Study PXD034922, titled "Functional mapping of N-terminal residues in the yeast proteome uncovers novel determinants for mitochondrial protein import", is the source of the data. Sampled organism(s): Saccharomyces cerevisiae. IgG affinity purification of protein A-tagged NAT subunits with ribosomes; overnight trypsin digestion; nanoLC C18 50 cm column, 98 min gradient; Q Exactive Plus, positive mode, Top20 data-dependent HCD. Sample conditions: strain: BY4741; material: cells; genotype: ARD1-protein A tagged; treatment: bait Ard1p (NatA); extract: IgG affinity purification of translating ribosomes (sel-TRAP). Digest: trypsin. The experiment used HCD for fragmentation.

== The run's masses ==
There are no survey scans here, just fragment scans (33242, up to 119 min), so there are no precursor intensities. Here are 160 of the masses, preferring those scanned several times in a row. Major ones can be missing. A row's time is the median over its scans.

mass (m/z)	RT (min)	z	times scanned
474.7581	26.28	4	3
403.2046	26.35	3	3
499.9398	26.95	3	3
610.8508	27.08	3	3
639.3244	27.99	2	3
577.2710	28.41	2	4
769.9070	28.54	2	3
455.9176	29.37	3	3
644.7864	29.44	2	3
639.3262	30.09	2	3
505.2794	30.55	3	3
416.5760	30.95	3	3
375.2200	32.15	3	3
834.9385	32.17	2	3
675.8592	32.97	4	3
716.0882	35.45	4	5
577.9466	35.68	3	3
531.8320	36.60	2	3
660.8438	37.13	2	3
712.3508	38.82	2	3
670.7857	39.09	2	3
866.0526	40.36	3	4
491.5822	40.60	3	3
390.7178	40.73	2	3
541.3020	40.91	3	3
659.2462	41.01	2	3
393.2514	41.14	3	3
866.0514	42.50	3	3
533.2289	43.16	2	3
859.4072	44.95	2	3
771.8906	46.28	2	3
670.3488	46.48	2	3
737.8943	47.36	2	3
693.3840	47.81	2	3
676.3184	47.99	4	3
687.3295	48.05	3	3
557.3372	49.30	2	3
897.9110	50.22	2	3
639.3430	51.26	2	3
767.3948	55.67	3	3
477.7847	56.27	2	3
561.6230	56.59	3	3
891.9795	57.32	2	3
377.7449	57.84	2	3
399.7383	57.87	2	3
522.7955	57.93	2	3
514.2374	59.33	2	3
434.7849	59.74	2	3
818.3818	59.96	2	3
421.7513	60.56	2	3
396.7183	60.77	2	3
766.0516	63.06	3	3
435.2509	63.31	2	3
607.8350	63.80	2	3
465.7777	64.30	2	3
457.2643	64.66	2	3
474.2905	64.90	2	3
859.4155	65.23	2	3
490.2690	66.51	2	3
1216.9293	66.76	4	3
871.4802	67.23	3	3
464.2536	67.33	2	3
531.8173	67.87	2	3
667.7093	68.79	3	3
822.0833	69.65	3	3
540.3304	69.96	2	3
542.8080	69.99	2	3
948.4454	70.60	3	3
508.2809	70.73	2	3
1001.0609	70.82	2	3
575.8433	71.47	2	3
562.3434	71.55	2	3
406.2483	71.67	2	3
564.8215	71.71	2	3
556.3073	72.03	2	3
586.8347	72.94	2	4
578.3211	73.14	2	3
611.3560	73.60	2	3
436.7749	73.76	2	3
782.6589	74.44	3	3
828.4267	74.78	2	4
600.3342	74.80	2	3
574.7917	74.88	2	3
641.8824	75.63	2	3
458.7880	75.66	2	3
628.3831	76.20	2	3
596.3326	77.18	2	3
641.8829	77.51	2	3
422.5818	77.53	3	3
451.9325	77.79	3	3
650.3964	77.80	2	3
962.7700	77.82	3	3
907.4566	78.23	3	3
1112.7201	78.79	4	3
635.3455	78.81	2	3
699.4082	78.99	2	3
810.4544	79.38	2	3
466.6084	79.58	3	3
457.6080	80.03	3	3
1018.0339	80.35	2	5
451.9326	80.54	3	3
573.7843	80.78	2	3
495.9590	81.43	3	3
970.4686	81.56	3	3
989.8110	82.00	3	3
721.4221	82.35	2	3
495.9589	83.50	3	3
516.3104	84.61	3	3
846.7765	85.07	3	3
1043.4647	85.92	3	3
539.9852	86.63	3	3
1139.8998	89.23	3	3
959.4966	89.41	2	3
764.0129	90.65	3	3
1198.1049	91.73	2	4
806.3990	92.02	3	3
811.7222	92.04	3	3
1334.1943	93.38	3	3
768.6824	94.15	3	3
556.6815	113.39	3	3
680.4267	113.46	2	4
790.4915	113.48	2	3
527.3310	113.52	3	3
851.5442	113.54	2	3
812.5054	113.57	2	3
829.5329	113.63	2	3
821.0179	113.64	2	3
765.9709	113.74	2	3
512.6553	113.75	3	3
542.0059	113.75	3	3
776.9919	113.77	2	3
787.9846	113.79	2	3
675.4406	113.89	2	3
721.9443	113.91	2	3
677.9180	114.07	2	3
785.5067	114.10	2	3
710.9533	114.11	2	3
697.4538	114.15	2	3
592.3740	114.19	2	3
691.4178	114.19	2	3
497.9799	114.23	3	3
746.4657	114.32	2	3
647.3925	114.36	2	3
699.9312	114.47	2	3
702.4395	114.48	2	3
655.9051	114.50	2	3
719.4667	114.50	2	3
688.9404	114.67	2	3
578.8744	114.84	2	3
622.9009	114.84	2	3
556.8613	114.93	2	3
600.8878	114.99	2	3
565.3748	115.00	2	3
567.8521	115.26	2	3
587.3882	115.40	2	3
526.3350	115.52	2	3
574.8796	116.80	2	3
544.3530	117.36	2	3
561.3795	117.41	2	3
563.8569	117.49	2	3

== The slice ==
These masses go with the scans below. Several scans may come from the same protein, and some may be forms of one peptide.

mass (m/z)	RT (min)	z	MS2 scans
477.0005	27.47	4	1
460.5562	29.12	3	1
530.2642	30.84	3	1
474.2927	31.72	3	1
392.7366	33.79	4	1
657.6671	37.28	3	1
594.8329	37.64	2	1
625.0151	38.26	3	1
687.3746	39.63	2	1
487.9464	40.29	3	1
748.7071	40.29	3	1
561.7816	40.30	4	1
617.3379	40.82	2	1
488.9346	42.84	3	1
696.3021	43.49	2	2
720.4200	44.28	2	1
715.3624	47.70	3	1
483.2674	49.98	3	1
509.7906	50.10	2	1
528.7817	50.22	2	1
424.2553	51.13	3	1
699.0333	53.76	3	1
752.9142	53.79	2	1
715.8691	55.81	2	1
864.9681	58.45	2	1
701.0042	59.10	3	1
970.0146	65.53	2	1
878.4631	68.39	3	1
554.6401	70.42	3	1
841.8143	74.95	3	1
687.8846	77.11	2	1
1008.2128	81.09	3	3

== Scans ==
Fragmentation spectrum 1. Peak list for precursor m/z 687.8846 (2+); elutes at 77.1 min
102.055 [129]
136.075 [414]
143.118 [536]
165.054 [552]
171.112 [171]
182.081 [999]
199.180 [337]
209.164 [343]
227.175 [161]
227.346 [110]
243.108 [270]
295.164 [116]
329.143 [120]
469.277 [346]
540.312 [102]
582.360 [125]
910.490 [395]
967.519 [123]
Assigned peaks:
182.081 y1
295.164 y2
227.175 b2
469.277 b4
582.360 b5
910.490 b8
209.164 b2-H2O
199.180 a2
143.118 LG-CO internal
171.112 LG internal
243.108 NQ internal
329.143 AQE internal
102.055 immonium E
136.075 immonium Y
Peptide matches:
1) LINQLAQELGIY [secure]

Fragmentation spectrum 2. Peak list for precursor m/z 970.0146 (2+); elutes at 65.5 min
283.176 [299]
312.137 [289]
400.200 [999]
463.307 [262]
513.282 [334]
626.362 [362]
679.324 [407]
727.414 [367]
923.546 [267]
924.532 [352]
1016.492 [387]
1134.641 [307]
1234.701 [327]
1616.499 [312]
Assigned peaks:
1016.492 y11
400.200 b3
513.282 b4
626.362 b5
727.414 b6
923.546 b8
1134.641 b11
Peptide matches:
1) YVHLITPVPGGVGPMTVAM [probable]

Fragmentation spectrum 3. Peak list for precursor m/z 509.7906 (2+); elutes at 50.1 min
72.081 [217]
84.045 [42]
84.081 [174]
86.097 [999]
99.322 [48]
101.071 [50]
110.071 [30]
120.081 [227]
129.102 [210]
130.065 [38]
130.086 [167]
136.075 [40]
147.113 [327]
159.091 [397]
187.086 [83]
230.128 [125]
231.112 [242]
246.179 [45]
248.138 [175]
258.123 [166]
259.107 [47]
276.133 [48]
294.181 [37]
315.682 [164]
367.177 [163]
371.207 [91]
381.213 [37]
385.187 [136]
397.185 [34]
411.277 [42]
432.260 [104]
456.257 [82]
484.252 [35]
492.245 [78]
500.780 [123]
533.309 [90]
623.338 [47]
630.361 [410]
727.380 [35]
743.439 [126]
Assigned peaks:
147.113 y1
246.179 y2
432.260 y3
533.309 y4
630.361 y5
315.682 y5^2
743.439 y6
276.133 b2
129.102 y1-H2O
130.086 y1-NH3
258.123 b2-H2O
259.107 b2-NH3
371.207 b3-H2O
101.071 a1
248.138 a2
500.780 precursor-H2O^2
367.177 PTW-H2O internal
385.187 PTW internal
484.252 PTWV internal
72.081 immonium V
84.045 immonium Q-NH3
84.081 immonium K-NH3
86.097 immonium L/I
120.081 immonium F
159.091 immonium W
Peptide matches:
1) QFLPTWVK [secure]

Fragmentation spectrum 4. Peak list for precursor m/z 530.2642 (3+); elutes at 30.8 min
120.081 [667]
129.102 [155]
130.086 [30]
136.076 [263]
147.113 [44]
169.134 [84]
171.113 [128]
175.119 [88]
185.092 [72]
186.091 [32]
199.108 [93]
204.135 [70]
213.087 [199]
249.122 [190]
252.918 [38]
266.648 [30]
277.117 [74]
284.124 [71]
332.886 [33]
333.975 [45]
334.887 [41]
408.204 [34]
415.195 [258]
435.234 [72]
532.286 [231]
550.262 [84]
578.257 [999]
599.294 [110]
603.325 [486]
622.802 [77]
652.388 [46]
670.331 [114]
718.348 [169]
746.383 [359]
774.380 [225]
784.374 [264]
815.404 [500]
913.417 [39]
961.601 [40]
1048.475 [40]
Assigned peaks:
175.119 y1
435.234 y3
532.286 y4
266.648 y4^2
603.325 y5
718.348 y6
815.404 y7
408.204 y7^2
415.195 b3
578.257 b4
774.380 b6
550.262 a4
746.383 a6
185.092 PD-CO internal
213.087 PD internal
284.124 PDA internal
136.076 immonium Y
Peptide matches:
1) REEYPVPDAPPYR [secure]

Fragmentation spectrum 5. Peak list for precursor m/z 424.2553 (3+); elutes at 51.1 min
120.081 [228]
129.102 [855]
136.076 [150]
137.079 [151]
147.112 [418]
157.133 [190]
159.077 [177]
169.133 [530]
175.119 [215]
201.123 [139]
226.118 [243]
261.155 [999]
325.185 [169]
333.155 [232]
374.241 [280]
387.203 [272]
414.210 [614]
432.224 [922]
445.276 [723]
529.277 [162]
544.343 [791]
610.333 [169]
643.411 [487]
Assigned peaks:
147.112 y1
261.155 y2
374.241 y3
445.276 y4
544.343 y5
643.411 y6
333.155 b3
432.224 b4
529.277 b5
129.102 y1-H2O
414.210 b4-H2O
610.333 b6-H2O
120.081 immonium F
Peptide matches:
1) QFGVPVVVAINK [secure]

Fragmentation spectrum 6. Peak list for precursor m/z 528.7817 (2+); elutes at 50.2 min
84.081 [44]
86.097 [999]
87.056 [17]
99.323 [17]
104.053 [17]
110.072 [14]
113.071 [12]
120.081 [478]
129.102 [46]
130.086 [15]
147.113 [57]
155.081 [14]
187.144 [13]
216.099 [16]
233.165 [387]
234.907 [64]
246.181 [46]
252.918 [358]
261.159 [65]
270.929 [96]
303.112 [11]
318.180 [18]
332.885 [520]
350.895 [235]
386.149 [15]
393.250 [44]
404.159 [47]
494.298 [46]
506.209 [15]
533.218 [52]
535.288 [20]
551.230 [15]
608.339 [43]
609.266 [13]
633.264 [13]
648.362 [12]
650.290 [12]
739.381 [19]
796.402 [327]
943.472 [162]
Assigned peaks:
147.113 y1
246.181 y2
393.250 y3
494.298 y4
608.339 y5
739.381 y6
796.402 y7
943.472 y8
261.159 b2
318.180 b3
129.102 y1-H2O
130.086 y1-NH3
233.165 a2
216.099 NT internal
303.112 GMN internal
404.159 GMNT internal
84.081 immonium K-NH3
86.097 immonium L/I
87.056 immonium N
104.053 immonium M
120.081 immonium F
Peptide matches:
1) IFGMNTFVK [secure]

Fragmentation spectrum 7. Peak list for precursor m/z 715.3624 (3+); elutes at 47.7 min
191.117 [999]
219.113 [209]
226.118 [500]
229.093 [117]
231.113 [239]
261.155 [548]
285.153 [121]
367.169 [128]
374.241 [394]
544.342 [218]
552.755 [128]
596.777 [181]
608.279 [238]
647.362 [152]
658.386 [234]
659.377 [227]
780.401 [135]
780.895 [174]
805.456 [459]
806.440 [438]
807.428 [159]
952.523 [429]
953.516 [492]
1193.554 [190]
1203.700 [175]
Assigned peaks:
261.155 y2
374.241 y3
544.342 y5
658.386 y6
805.456 y7
952.523 y8
780.401 y14^2
219.113 b2
596.777 b11^2
191.117 a2
229.093 NN internal
285.153 NGL internal
608.279 PPNNNA internal
Peptide matches:
1) AFTQHPPNNNAFFNGLLNK [probable]

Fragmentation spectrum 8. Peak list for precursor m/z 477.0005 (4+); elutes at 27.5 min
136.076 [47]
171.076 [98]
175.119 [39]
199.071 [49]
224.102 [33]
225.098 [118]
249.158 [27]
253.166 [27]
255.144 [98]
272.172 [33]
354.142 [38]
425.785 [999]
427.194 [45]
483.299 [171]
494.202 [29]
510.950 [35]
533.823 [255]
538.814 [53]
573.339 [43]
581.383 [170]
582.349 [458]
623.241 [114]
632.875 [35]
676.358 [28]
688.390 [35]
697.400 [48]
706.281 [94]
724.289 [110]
Assigned peaks:
175.119 y1
272.172 y2
581.383 y5
425.785 y7^2
483.299 y8^2
533.823 y9^2
582.349 y10^2
632.875 y11^2
697.400 y12^2
510.950 y13^3
255.144 y2-NH3
573.339 y10-H2O^2
688.390 y12-H2O^2
199.071 b2-H2O
494.202 b5-H2O
623.241 b6-H2O
724.289 b7-H2O
225.098 SH internal
354.142 SHE internal
Peptide matches:
1) ESASHETPTDLRPVIPR [secure]

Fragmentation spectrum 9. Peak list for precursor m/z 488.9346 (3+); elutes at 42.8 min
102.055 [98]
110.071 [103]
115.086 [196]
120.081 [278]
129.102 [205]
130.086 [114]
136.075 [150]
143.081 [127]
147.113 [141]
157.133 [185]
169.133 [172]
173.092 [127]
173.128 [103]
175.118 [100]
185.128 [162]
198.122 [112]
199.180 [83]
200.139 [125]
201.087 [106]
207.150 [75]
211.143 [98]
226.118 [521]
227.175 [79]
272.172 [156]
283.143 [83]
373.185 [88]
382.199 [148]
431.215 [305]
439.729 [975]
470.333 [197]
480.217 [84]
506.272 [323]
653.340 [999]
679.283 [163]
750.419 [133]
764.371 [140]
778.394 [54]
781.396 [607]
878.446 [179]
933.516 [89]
Assigned peaks:
147.113 y1
470.333 y4
933.516 y7
185.128 b2
129.102 y1-H2O
130.086 y1-NH3
157.133 a2
102.055 immonium E
110.071 immonium H
120.081 immonium F
136.075 immonium Y
Peptide matches:
1) IAAEFYYHPILK [probable]

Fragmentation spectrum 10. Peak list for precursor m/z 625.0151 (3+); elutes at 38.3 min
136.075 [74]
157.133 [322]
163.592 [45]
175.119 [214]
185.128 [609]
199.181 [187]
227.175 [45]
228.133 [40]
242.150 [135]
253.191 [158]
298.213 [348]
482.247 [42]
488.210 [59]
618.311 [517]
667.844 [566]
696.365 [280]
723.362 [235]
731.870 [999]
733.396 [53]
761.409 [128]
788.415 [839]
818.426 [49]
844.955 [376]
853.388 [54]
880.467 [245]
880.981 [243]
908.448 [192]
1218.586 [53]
Assigned peaks:
175.119 y1
696.365 y6
908.448 y8
618.311 y11^2
667.844 y12^2
731.870 y13^2
788.415 y14^2
844.955 y15^2
880.467 y16^2
185.128 b2
298.213 b3
1218.586 y11-NH3
723.362 y13-NH3^2
157.133 a2
199.181 II-CO internal
227.175 II internal
228.133 QV internal
242.150 IQ internal
136.075 immonium Y
Peptide matches:
1) LAIIQVGNRPDSATYVR [secure]

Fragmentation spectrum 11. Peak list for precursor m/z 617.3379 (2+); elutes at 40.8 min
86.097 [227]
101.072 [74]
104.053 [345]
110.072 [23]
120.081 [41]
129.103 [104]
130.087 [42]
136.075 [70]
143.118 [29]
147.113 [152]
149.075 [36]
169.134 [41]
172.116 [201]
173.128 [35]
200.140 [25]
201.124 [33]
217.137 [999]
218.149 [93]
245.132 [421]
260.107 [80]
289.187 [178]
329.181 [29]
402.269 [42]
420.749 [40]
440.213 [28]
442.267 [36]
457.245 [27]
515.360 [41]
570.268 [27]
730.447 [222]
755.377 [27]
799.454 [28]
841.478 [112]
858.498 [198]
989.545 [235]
Assigned peaks:
147.113 y1
218.149 y2
289.187 y3
402.269 y4
515.360 y5
730.447 y7
858.498 y8
989.545 y9
245.132 b2
129.103 y1-H2O
130.087 y1-NH3
200.140 y2-H2O
201.124 y2-NH3
841.478 y8-NH3
420.749 y8-H2O^2
217.137 a2
260.107 MQ internal
329.181 NTL internal
442.267 NTLI internal
86.097 immonium L/I
101.072 immonium Q
104.053 immonium M
Peptide matches:
1) MLMQNTLIAAK [secure]

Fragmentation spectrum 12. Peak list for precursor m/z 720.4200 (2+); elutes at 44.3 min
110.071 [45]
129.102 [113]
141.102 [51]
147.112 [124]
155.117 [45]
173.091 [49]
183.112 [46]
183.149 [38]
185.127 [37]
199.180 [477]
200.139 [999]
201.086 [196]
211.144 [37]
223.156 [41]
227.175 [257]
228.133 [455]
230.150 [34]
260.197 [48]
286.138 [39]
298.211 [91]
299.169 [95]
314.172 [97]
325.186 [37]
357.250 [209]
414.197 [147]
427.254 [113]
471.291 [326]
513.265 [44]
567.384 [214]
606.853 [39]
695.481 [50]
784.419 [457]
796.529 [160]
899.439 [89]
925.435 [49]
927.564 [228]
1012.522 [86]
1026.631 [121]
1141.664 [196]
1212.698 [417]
Assigned peaks:
147.112 y1
260.197 y2
357.250 y3
567.384 y5
695.481 y6
796.529 y7
927.564 y8
1026.631 y9
1141.664 y10
1212.698 y11
606.853 y11^2
228.133 b2
299.169 b3
414.197 b4
513.265 b5
129.102 y1-H2O
200.139 a2
183.149 PL-CO internal
185.127 IA internal
211.144 PL internal
230.150 TK internal
286.138 ADV internal
Peptide matches:
1) NIADVMTKPLPIK [secure]

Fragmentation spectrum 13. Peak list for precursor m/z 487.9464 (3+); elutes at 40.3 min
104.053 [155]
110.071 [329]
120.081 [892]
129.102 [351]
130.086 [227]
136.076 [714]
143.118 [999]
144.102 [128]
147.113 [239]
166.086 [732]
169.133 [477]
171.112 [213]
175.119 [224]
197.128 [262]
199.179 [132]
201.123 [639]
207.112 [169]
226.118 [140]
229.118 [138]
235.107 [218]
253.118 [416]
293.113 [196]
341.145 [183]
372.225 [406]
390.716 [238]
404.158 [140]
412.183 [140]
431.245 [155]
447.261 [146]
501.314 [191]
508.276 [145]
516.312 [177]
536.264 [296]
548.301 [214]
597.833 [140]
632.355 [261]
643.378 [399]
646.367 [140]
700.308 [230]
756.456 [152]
Assigned peaks:
147.113 y1
372.225 y3
643.378 y6
756.456 y7
447.261 y8^2
548.301 y10^2
597.833 y11^2
646.367 y12^2
431.245 y12^3
171.112 b2
129.102 y1-H2O
130.086 y1-NH3
143.118 a2
536.264 PVMAH internal
104.053 immonium M
110.071 immonium H
Peptide matches:
1) GIPVMAHIGLTPQK [secure]

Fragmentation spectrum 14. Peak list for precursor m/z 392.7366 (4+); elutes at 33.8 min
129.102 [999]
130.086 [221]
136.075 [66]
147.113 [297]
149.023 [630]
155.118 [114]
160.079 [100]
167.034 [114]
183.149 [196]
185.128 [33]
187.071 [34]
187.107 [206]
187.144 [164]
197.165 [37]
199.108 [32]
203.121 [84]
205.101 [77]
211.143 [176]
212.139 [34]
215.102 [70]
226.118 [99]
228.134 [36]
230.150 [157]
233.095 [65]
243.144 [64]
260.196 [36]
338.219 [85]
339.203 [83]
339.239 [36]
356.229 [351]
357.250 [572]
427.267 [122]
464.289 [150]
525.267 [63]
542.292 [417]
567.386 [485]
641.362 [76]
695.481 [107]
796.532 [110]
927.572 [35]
Compared with scan 12, this peptide measures about 128.09 Da heavier. Shared peaks include scan 12's y1, y2, y3, y5, y6, y7 and y8. Shifted by that mass: that scan's b2 to 356.229 (b3 here), b3 to 427.267 (b4 here), b4 to 542.292 (b5 here), b5 to 641.362 (b6 here).
Assigned peaks:
147.113 y1
260.196 y2
357.250 y3
567.386 y5
695.481 y6
796.532 y7
927.572 y8
464.289 y8^2
243.144 b2
356.229 b3
427.267 b4
542.292 b5
641.362 b6
129.102 y1-H2O
130.086 y1-NH3
339.239 y3-H2O
226.118 b2-NH3
338.219 b3-H2O
339.203 b3-NH3
525.267 b5-NH3
183.149 PL-CO internal
185.128 IA internal
187.071 AD internal
187.107 DV-CO internal
205.101 MT-CO internal
211.143 PL internal
212.139 TK-H2O internal
215.102 DV internal
228.134 NI internal
230.150 TK internal
233.095 MT internal
Peptide matches:
1) KNIADVMTKPLPIK [secure]

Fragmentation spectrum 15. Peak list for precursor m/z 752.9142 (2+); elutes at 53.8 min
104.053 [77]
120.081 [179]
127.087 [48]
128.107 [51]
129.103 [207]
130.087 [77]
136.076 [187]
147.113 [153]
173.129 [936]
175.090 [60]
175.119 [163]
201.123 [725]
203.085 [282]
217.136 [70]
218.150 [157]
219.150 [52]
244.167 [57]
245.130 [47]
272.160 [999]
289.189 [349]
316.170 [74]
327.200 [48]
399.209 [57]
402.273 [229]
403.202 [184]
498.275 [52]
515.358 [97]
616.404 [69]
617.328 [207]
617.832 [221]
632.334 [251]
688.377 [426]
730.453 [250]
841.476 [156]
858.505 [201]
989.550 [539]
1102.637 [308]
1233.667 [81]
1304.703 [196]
Against scan 11, the neutral mass is about 271.15 Da heavier. Shared peaks include scan 11's y1, y2, y3, y4, y5, y7, y8 and y9.
Assigned peaks:
147.113 y1
218.150 y2
289.189 y3
402.273 y4
515.358 y5
616.404 y6
730.453 y7
858.505 y8
989.550 y9
1102.637 y10
1233.667 y11
617.328 y11^2
1304.703 y12
201.123 b2
272.160 b3
403.202 b4
129.103 y1-H2O
130.087 y1-NH3
841.476 y8-NH3
498.275 b5-H2O
173.129 a2
244.167 a3
175.090 AM-CO internal
203.085 AM internal
217.136 ML-CO internal
245.130 ML internal
316.170 AML internal
104.053 immonium M
617.832 y11^2 iso1
Peptide matches:
1) TVAMLMQNTLIAAK [secure]

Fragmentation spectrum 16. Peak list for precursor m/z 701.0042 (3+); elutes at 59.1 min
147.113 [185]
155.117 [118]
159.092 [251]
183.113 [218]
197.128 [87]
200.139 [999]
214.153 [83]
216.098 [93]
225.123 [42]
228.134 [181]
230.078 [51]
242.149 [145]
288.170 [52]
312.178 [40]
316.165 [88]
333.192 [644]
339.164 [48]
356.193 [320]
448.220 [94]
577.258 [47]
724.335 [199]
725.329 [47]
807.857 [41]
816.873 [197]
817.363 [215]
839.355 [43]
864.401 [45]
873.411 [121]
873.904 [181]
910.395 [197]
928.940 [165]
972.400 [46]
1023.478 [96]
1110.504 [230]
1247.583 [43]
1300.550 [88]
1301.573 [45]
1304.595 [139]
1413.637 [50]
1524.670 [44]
Assigned peaks:
147.113 y1
333.192 y2
448.220 y3
577.258 y4
724.335 y5
839.355 y6
910.395 y7
1023.478 y8
1110.504 y9
1247.583 y10
1304.595 y11
816.873 y15^2
873.411 y16^2
228.134 b2
356.193 b3
316.165 y2-NH3
216.098 y3-NH3^2
807.857 y15-H2O^2
864.401 y16-H2O^2
339.164 b3-NH3
200.139 a2
230.078 GGD internal
242.149 LQ internal
159.092 immonium W
Peptide matches:
1) NLQLGGDVGHSIADFEDWK [secure]

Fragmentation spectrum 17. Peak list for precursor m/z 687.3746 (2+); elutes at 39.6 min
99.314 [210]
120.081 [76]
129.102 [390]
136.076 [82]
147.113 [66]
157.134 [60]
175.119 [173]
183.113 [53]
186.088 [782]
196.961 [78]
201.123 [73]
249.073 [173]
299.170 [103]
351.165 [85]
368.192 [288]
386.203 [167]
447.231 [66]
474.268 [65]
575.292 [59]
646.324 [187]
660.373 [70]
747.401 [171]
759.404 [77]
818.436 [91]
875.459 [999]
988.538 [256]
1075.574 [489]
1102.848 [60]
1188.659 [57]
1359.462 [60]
Assigned peaks:
175.119 y1
474.268 y4
660.373 y6
747.401 y7
818.436 y8
875.459 y9
988.538 y10
1075.574 y11
1188.659 y12
186.088 b2
299.170 b3
386.203 b4
368.192 b4-H2O
183.113 IS-H2O internal
201.123 IS internal
Peptide matches:
1) ANISIGASSVIADR [secure]

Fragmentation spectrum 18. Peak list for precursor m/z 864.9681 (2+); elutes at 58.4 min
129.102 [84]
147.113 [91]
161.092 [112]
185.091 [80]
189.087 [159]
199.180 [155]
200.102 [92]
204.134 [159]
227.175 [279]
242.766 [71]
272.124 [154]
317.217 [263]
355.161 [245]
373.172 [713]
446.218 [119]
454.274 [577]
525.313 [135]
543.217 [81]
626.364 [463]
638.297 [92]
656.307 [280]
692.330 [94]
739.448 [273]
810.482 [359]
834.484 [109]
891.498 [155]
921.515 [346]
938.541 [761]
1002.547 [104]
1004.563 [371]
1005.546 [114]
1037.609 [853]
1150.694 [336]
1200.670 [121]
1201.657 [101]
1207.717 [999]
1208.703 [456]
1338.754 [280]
Assigned peaks:
147.113 y1
204.134 y2
317.217 y3
454.274 y4
525.313 y5
626.364 y6
739.448 y7
810.482 y8
938.541 y9
1037.609 y10
1150.694 y11
1207.717 y12
1338.754 y13
189.087 b2
692.330 b7
129.102 y1-H2O
921.515 y9-NH3
272.124 b3-H2O
373.172 b4-H2O
161.092 a2
200.102 QA internal
Peptide matches:
1) STTTMGLVQALTAHLGK [secure]

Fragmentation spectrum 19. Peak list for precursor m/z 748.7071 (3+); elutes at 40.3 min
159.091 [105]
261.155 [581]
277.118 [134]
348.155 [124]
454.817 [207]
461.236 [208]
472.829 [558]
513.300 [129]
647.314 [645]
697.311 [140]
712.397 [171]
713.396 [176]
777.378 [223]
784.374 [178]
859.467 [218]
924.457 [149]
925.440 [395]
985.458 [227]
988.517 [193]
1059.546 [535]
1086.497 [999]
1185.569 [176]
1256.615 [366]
Assigned peaks:
261.155 y3
461.236 y5
647.314 y6
784.374 y7
985.458 y9
1086.497 y10
1185.569 y11
1256.615 y12
513.300 b5
712.397 b8
859.467 b9
988.517 b10
1059.546 b11
277.118 FE internal
348.155 AFE internal
159.091 immonium W
Peptide matches:
1) KAALEAGAFEAVTSNHWAEGGK [secure]

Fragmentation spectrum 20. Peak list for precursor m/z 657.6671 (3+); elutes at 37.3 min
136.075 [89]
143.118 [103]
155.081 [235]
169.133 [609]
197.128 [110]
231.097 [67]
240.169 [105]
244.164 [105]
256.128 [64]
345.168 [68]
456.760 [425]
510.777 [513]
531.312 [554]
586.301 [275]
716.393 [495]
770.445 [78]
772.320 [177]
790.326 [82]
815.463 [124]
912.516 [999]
Assigned peaks:
531.312 y5
716.393 y7
815.463 y8
912.516 y9
456.760 y9^2
790.326 b7
772.320 b7-H2O
231.097 a2
155.081 PG internal
169.133 PV-CO internal
197.128 PV internal
256.128 TPG internal
Peptide matches:
1) EESSQQTPGIPVGQPSLSK with an M+2 precursor [uncertain]
2) EESSQQTPGIPVGQPSISK with an M+2 precursor [uncertain]
Mass alone cannot separate the I and L versions.

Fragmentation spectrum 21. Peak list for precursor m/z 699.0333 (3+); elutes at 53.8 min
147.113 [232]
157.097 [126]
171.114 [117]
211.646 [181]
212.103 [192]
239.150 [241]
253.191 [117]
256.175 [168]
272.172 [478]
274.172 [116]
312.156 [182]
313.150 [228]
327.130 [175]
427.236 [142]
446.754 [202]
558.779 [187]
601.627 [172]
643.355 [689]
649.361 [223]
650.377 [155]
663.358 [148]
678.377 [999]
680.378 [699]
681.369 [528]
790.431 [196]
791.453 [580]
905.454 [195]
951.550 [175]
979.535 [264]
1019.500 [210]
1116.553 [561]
Assigned peaks:
147.113 y1
643.355 y5
790.431 y6
905.454 y7
1019.500 y8
1116.553 y9
558.779 y9^2
256.175 b2
274.172 b5^2
678.377 b6
791.453 b7
446.754 b8^2
979.535 b9
239.150 b2-NH3
951.550 a9
212.103 PN internal
327.130 PND internal
Peptide matches:
1) VRPPPMLTSPNDFPNWVK [secure]

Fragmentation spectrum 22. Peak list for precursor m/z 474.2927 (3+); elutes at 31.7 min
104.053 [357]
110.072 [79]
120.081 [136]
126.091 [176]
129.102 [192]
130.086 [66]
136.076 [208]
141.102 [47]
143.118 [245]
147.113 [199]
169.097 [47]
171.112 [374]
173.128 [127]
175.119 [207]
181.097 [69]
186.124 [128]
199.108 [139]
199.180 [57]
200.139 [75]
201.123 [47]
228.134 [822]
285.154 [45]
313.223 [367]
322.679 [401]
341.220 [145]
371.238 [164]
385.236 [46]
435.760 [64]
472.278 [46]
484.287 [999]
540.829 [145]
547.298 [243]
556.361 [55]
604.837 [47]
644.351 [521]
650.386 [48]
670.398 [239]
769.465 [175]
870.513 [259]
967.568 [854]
Assigned peaks:
175.119 y1
371.238 y3
186.124 y3^2
556.361 y5
670.398 y6
769.465 y7
385.236 y7^2
870.513 y8
435.760 y8^2
967.568 y9
484.287 y9^2
540.829 y10^2
171.112 b2
228.134 b3
341.220 b4
143.118 a2
200.139 a3
313.223 a4
173.128 TV-CO internal
181.097 PT-H2O internal
199.108 PT internal
201.123 TV internal
Peptide matches:
1) LGGIIPTVNGKPVR [secure]

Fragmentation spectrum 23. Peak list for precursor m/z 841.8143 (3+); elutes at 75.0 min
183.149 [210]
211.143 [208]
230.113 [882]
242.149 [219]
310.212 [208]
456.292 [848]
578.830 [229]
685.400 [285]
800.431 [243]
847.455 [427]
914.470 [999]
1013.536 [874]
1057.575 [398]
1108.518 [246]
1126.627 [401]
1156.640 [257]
Assigned peaks:
456.292 y4
685.400 y6
800.431 y7
914.470 y8
1013.536 y9
1126.627 y10
847.455 b7
1057.575 b9
1156.640 b10
578.830 b10^2
183.149 PI-CO internal
211.143 PI internal
230.113 TQ internal
242.149 IQ internal
310.212 VPI internal
Peptide matches:
1) YLKDEVVPIVIQIVNDTQPAIR [probable]

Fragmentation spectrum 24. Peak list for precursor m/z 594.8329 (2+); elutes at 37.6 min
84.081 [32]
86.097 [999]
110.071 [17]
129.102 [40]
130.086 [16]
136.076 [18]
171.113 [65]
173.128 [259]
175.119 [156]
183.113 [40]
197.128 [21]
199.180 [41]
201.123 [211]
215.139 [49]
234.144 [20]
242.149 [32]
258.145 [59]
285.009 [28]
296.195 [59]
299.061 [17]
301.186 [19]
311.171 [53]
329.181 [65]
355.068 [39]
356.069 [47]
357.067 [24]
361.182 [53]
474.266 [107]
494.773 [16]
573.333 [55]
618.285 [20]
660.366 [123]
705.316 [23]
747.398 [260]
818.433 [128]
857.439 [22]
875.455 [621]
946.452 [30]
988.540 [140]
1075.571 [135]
Relative to scan 17, the neutral mass is about 185.08 Da lighter. Shared peaks include scan 17's y1, y4, y6, y7, y8, y9, y10 and y11. Moved by the same mass: scan 17's b4 to 201.123 (b2 here).
Assigned peaks:
175.119 y1
361.182 y3
474.266 y4
573.333 y5
660.366 y6
747.398 y7
818.433 y8
875.455 y9
988.540 y10
494.773 y10^2
1075.571 y11
201.123 b2
857.439 y9-H2O
183.113 b2-H2O
296.195 b3-H2O
173.128 a2
171.113 IG internal
242.149 IGA internal
258.145 SIG internal
329.181 SIGA internal
86.097 immonium L/I
Peptide matches:
1) ISIGASSVIADR [secure]

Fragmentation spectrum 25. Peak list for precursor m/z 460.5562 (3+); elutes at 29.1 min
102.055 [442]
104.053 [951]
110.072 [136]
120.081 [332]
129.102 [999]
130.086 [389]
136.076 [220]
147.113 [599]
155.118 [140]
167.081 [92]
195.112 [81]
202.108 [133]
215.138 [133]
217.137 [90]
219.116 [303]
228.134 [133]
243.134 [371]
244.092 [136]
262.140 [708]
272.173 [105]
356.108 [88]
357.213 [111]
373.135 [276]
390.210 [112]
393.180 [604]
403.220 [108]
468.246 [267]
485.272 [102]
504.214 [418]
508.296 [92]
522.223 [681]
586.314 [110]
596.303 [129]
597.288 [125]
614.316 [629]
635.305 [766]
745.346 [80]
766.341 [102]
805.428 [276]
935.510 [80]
Assigned peaks:
147.113 y1
262.140 y2
393.180 y3
522.223 y4
635.305 y5
766.341 y6
357.213 b3
485.272 b4
614.316 b5
129.102 y1-H2O
130.086 y1-NH3
504.214 y4-H2O
468.246 b4-NH3
596.303 b5-H2O
597.288 b5-NH3
215.138 LE-CO internal
243.134 LE internal
244.092 DQ internal
373.135 DQE internal
102.055 immonium E
104.053 immonium M
Peptide matches:
1) KIDQEMLEMDK [secure]

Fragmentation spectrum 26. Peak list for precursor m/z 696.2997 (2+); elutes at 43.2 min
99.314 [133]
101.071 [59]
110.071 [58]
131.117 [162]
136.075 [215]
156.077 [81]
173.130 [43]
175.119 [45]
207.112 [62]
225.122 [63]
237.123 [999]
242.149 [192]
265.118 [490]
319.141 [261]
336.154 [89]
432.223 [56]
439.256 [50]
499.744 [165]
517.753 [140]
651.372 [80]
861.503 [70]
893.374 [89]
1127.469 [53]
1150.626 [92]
Assigned peaks:
156.077 y1
319.141 y2
432.223 y3
893.374 y7
1127.469 y9
265.118 b2
336.154 b3
237.123 a2
110.071 immonium H
136.075 immonium Y
Peptide matches:
1) TYAYSMNELYH [secure]

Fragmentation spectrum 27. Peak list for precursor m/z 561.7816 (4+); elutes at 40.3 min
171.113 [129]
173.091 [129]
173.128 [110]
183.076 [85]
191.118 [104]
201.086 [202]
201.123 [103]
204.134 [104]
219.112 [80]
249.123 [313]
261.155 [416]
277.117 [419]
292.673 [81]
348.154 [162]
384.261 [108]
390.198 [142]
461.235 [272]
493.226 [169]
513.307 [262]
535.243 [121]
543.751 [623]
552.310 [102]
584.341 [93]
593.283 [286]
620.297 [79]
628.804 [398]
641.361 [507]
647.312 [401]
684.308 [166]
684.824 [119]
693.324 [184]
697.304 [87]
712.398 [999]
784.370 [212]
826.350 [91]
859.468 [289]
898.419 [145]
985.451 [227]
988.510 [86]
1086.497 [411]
The same neutral mass as scan 19, at another charge and at about the same time. Shared peaks include scan 19's b9, b10, y3, y5, y6, y7, y9 and y10.
Assigned peaks:
204.134 y2
261.155 y3
390.198 y4
461.235 y5
647.312 y6
784.370 y7
898.419 y8
985.451 y9
493.226 y9^2
1086.497 y10
543.751 y10^2
593.283 y11^2
628.804 y12^2
693.324 y13^2
384.261 b4
513.307 b5
584.341 b6
292.673 b6^2
641.361 b7
712.398 b8
859.468 b9
988.510 b10
535.243 y10-NH3^2
620.297 y12-NH3^2
171.113 AV internal
173.091 EA-CO internal
173.128 VT-CO internal
183.076 EA-H2O internal
191.118 AF-CO internal
201.086 EA internal
201.123 VT internal
219.112 AF internal
249.123 FE-CO internal
277.117 FE internal
348.154 AFE internal
Peptide matches:
1) KAALEAGAFEAVTSNHWAEGGK [secure]

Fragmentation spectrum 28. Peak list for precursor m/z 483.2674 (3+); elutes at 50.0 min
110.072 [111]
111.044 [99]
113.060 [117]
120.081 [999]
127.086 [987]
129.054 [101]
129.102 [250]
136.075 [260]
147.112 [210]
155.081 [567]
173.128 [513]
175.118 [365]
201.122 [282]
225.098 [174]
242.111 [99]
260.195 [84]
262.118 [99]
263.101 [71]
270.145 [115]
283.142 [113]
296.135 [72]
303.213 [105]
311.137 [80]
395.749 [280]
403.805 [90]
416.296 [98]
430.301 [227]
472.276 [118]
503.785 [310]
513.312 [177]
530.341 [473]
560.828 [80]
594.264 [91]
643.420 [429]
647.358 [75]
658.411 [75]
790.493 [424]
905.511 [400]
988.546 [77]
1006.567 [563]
Assigned peaks:
175.118 y1
303.213 y2
416.296 y3
530.341 y4
643.420 y5
790.493 y6
395.749 y6^2
905.511 y7
1006.567 y8
503.785 y8^2
647.358 y11^2
155.081 b2
242.111 b3
513.312 y4-NH3
988.546 y8-H2O
311.137 b4-H2O
127.086 a2
173.128 SI-CO internal
201.122 SI internal
263.101 DF internal
120.081 immonium F
Peptide matches:
1) GPSSITDFLNLKR [secure]

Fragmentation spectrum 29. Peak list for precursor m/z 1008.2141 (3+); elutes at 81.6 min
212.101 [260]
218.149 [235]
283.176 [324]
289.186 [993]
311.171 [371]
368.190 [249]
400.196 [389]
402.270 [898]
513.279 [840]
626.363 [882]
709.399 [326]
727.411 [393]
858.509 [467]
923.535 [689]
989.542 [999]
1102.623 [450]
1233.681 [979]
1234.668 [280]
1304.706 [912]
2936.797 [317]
Compared with scan 2, this peptide measures about 1083.61 Da heavier. Shared peaks include scan 2's b3, b4, b5, b6 and b8.
Assigned peaks:
218.149 y2
289.186 y3
402.270 y4
858.509 y8
989.542 y9
1102.623 y10
1304.706 y12
400.196 b3
513.279 b4
626.363 b5
727.411 b6
923.535 b8
1233.681 b12
709.399 b6-H2O
212.101 PGG internal
311.171 VPGG internal
368.190 PGGVG internal
Peptide matches:
1) YVHLITPVPGGVGPMTVAMLMQNTLIAAK [probable]

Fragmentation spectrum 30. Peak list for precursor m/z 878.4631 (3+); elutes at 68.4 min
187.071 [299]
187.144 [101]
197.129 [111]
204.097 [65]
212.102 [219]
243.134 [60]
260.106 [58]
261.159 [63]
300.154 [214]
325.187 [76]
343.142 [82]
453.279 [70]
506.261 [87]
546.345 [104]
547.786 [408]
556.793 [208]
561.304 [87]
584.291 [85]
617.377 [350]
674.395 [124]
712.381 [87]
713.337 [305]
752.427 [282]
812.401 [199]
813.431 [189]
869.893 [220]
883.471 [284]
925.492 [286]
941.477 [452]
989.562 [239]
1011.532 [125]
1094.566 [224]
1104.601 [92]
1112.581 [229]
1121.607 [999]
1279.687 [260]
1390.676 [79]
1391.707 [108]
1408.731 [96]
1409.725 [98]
Assigned peaks:
204.097 y2
713.337 y7
812.401 y8
925.492 y9
1121.607 y11
561.304 y11^2
1279.687 y13
1408.731 y14
941.477 y18^2
187.071 b2
300.154 b3
752.427 b7
883.471 b8
1011.532 b9
506.261 b9^2
1112.581 b10
556.793 b10^2
1104.601 y11-NH3
1391.707 y14-NH3
1094.566 b10-H2O
547.786 b10-H2O^2
197.129 PV internal
212.102 PN internal
243.134 LE internal
260.106 MQ internal
325.187 PNL internal
453.279 IKPN internal
617.377 PVLVHA internal
1409.725 y14 iso1
Peptide matches:
1) DAIKPNLMQTLEGTPVLVHAGPFAN [secure]

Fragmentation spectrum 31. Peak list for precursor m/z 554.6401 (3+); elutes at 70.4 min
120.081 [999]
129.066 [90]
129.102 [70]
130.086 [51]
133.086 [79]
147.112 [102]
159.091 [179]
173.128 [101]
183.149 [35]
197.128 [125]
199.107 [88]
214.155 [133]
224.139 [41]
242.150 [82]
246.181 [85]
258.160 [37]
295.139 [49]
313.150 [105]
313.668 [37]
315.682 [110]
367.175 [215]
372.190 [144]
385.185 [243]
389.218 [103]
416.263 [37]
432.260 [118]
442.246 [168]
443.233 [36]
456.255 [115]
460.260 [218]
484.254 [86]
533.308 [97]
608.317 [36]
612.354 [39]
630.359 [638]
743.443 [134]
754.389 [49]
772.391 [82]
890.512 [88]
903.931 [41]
Assigned peaks:
147.112 y1
246.181 y2
432.260 y3
533.308 y4
630.359 y5
315.682 y5^2
743.443 y6
890.512 y7
242.150 b2
389.218 b3
460.260 b4
772.391 b7
129.102 y1-H2O
130.086 y1-NH3
612.354 y5-H2O
224.139 b2-H2O
372.190 b3-NH3
442.246 b4-H2O
754.389 b7-H2O
214.155 a2
199.107 PT internal
295.139 PSQ-H2O internal
313.150 PSQ internal
367.175 PTW-H2O internal
385.185 PTW internal
484.254 PTWV internal
120.081 immonium F
159.091 immonium W
Peptide matches:
1) QIFAPSQFLPTWVK [uncertain]
2) QLFAPSQFLPTWVK [uncertain]
Mass alone cannot separate the I and L versions.

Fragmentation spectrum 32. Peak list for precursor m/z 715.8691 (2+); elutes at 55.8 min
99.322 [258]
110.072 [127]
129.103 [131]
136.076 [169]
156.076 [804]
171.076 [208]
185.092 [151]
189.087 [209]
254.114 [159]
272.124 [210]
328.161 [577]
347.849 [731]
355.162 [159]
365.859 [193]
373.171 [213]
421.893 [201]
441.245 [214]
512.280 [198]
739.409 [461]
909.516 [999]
Against scan 18, this peptide measures about 298.20 Da lighter. The peaks in common include scan 18's b2. Moved by the same mass: scan 18's y4 to 156.076 (y1 here), y6 to 328.161 (y3 here), y7 to 441.245 (y4 here), y8 to 512.280 (y5 here), y10 to 739.409 (y7 here).
Assigned peaks:
156.076 y1
328.161 y3
441.245 y4
512.280 y5
739.409 y7
909.516 y9
189.087 b2
171.076 b2-H2O
272.124 b3-H2O
373.171 b4-H2O
110.072 immonium H
Peptide matches:
1) STTTMGLVQALTAH [secure]

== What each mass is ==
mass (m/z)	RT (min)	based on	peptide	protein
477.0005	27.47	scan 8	ESASHETPTDLRPVIPR	EAP1
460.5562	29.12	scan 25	KIDQEMLEMDK	EAP1
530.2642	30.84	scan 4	REEYPVPDAPPYR	TIF3
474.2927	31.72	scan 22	LGGIIPTVNGKPVR	TY1B-ER1 (or a close relative)
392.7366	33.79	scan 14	KNIADVMTKPLPIK	TY1B-ER1 (or a close relative)
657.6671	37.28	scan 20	EESSQQTPGIPVGQPSLSK with an M+2 precursor (I or L uncertain)	EAP1
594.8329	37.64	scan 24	ISIGASSVIADR	ADE3
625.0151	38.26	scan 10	LAIIQVGNRPDSATYVR	ADE3
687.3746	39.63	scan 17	ANISIGASSVIADR	ADE3
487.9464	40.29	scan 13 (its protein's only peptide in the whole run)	GIPVMAHIGLTPQK	ECM31 (rests on one peptide)
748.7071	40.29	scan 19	KAALEAGAFEAVTSNHWAEGGK	ADE3
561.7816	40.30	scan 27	KAALEAGAFEAVTSNHWAEGGK	ADE3
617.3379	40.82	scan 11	MLMQNTLIAAK	ADE3
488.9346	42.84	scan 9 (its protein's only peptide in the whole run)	IAAEFYYHPILK	MPH1 (rests on one peptide)
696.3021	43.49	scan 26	TYAYSMNELYH	EAP1
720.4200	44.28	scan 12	NIADVMTKPLPIK	TY1B-ER1 (or a close relative)
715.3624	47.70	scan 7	AFTQHPPNNNAFFNGLLNK	EAP1
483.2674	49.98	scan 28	GPSSITDFLNLKR	EAP1
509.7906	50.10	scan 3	QFLPTWVK	TY1B-ER1 (or a close relative)
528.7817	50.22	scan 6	IFGMNTFVK	STU2
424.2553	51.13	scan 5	QFGVPVVVAINK	ADE3
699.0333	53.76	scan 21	VRPPPMLTSPNDFPNWVK	TY1B-ER1 (or a close relative)
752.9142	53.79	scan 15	TVAMLMQNTLIAAK	ADE3
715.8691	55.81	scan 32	STTTMGLVQALTAH	ADE3
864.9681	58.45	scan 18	STTTMGLVQALTAHLGK	ADE3
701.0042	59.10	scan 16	NLQLGGDVGHSIADFEDWK	EAP1
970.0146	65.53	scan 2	YVHLITPVPGGVGPMTVAM	ADE3
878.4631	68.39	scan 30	DAIKPNLMQTLEGTPVLVHAGPFAN	ADE3
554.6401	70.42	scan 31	QIFAPSQFLPTWVK (I or L uncertain)	TY1B-ER1 (or a close relative)
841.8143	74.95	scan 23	YLKDEVVPIVIQIVNDTQPAIR	STU2
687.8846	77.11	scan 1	LINQLAQELGIY	ADE3
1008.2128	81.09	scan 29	YVHLITPVPGGVGPMTVAMLMQNTLIAAK	ADE3

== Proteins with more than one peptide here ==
- Scans 1, 2, 5, 10, 11, 15, 17, 18, 19, 24, 27, 29, 30 and 32: 13 peptides of C-1-tetrahydrofolate synthase, cytoplasmic (ADE3, P07245). These scans cover residues 37-53, 269-297, 334-345, 391-407, 622-658, 759-770 and 784-805 of its 946 residues.
- Scans 3, 12, 14, 21, 22 and 31: 6 peptides of Transposon Ty1-ER1 Gag-Pol polyprotein (TY1B-ER1, Q03612). These scans cover residues 169-186, 197-210, 225-238 and 1731-1744 of its 1755 residues. Each could also come from a close relative.
- Scans 6 and 23: 2 peptides of Protein STU2 (STU2, P46675). These scans cover residues 498-519 and 532-540 of its 888 residues.
- Scans 7, 8, 16, 20, 25, 26 and 28: 7 peptides of Protein EAP1 (EAP1, P36041). These scans cover residues 106-116, 206-235, 262-291, 296-314 and 426-444 of its 632 residues.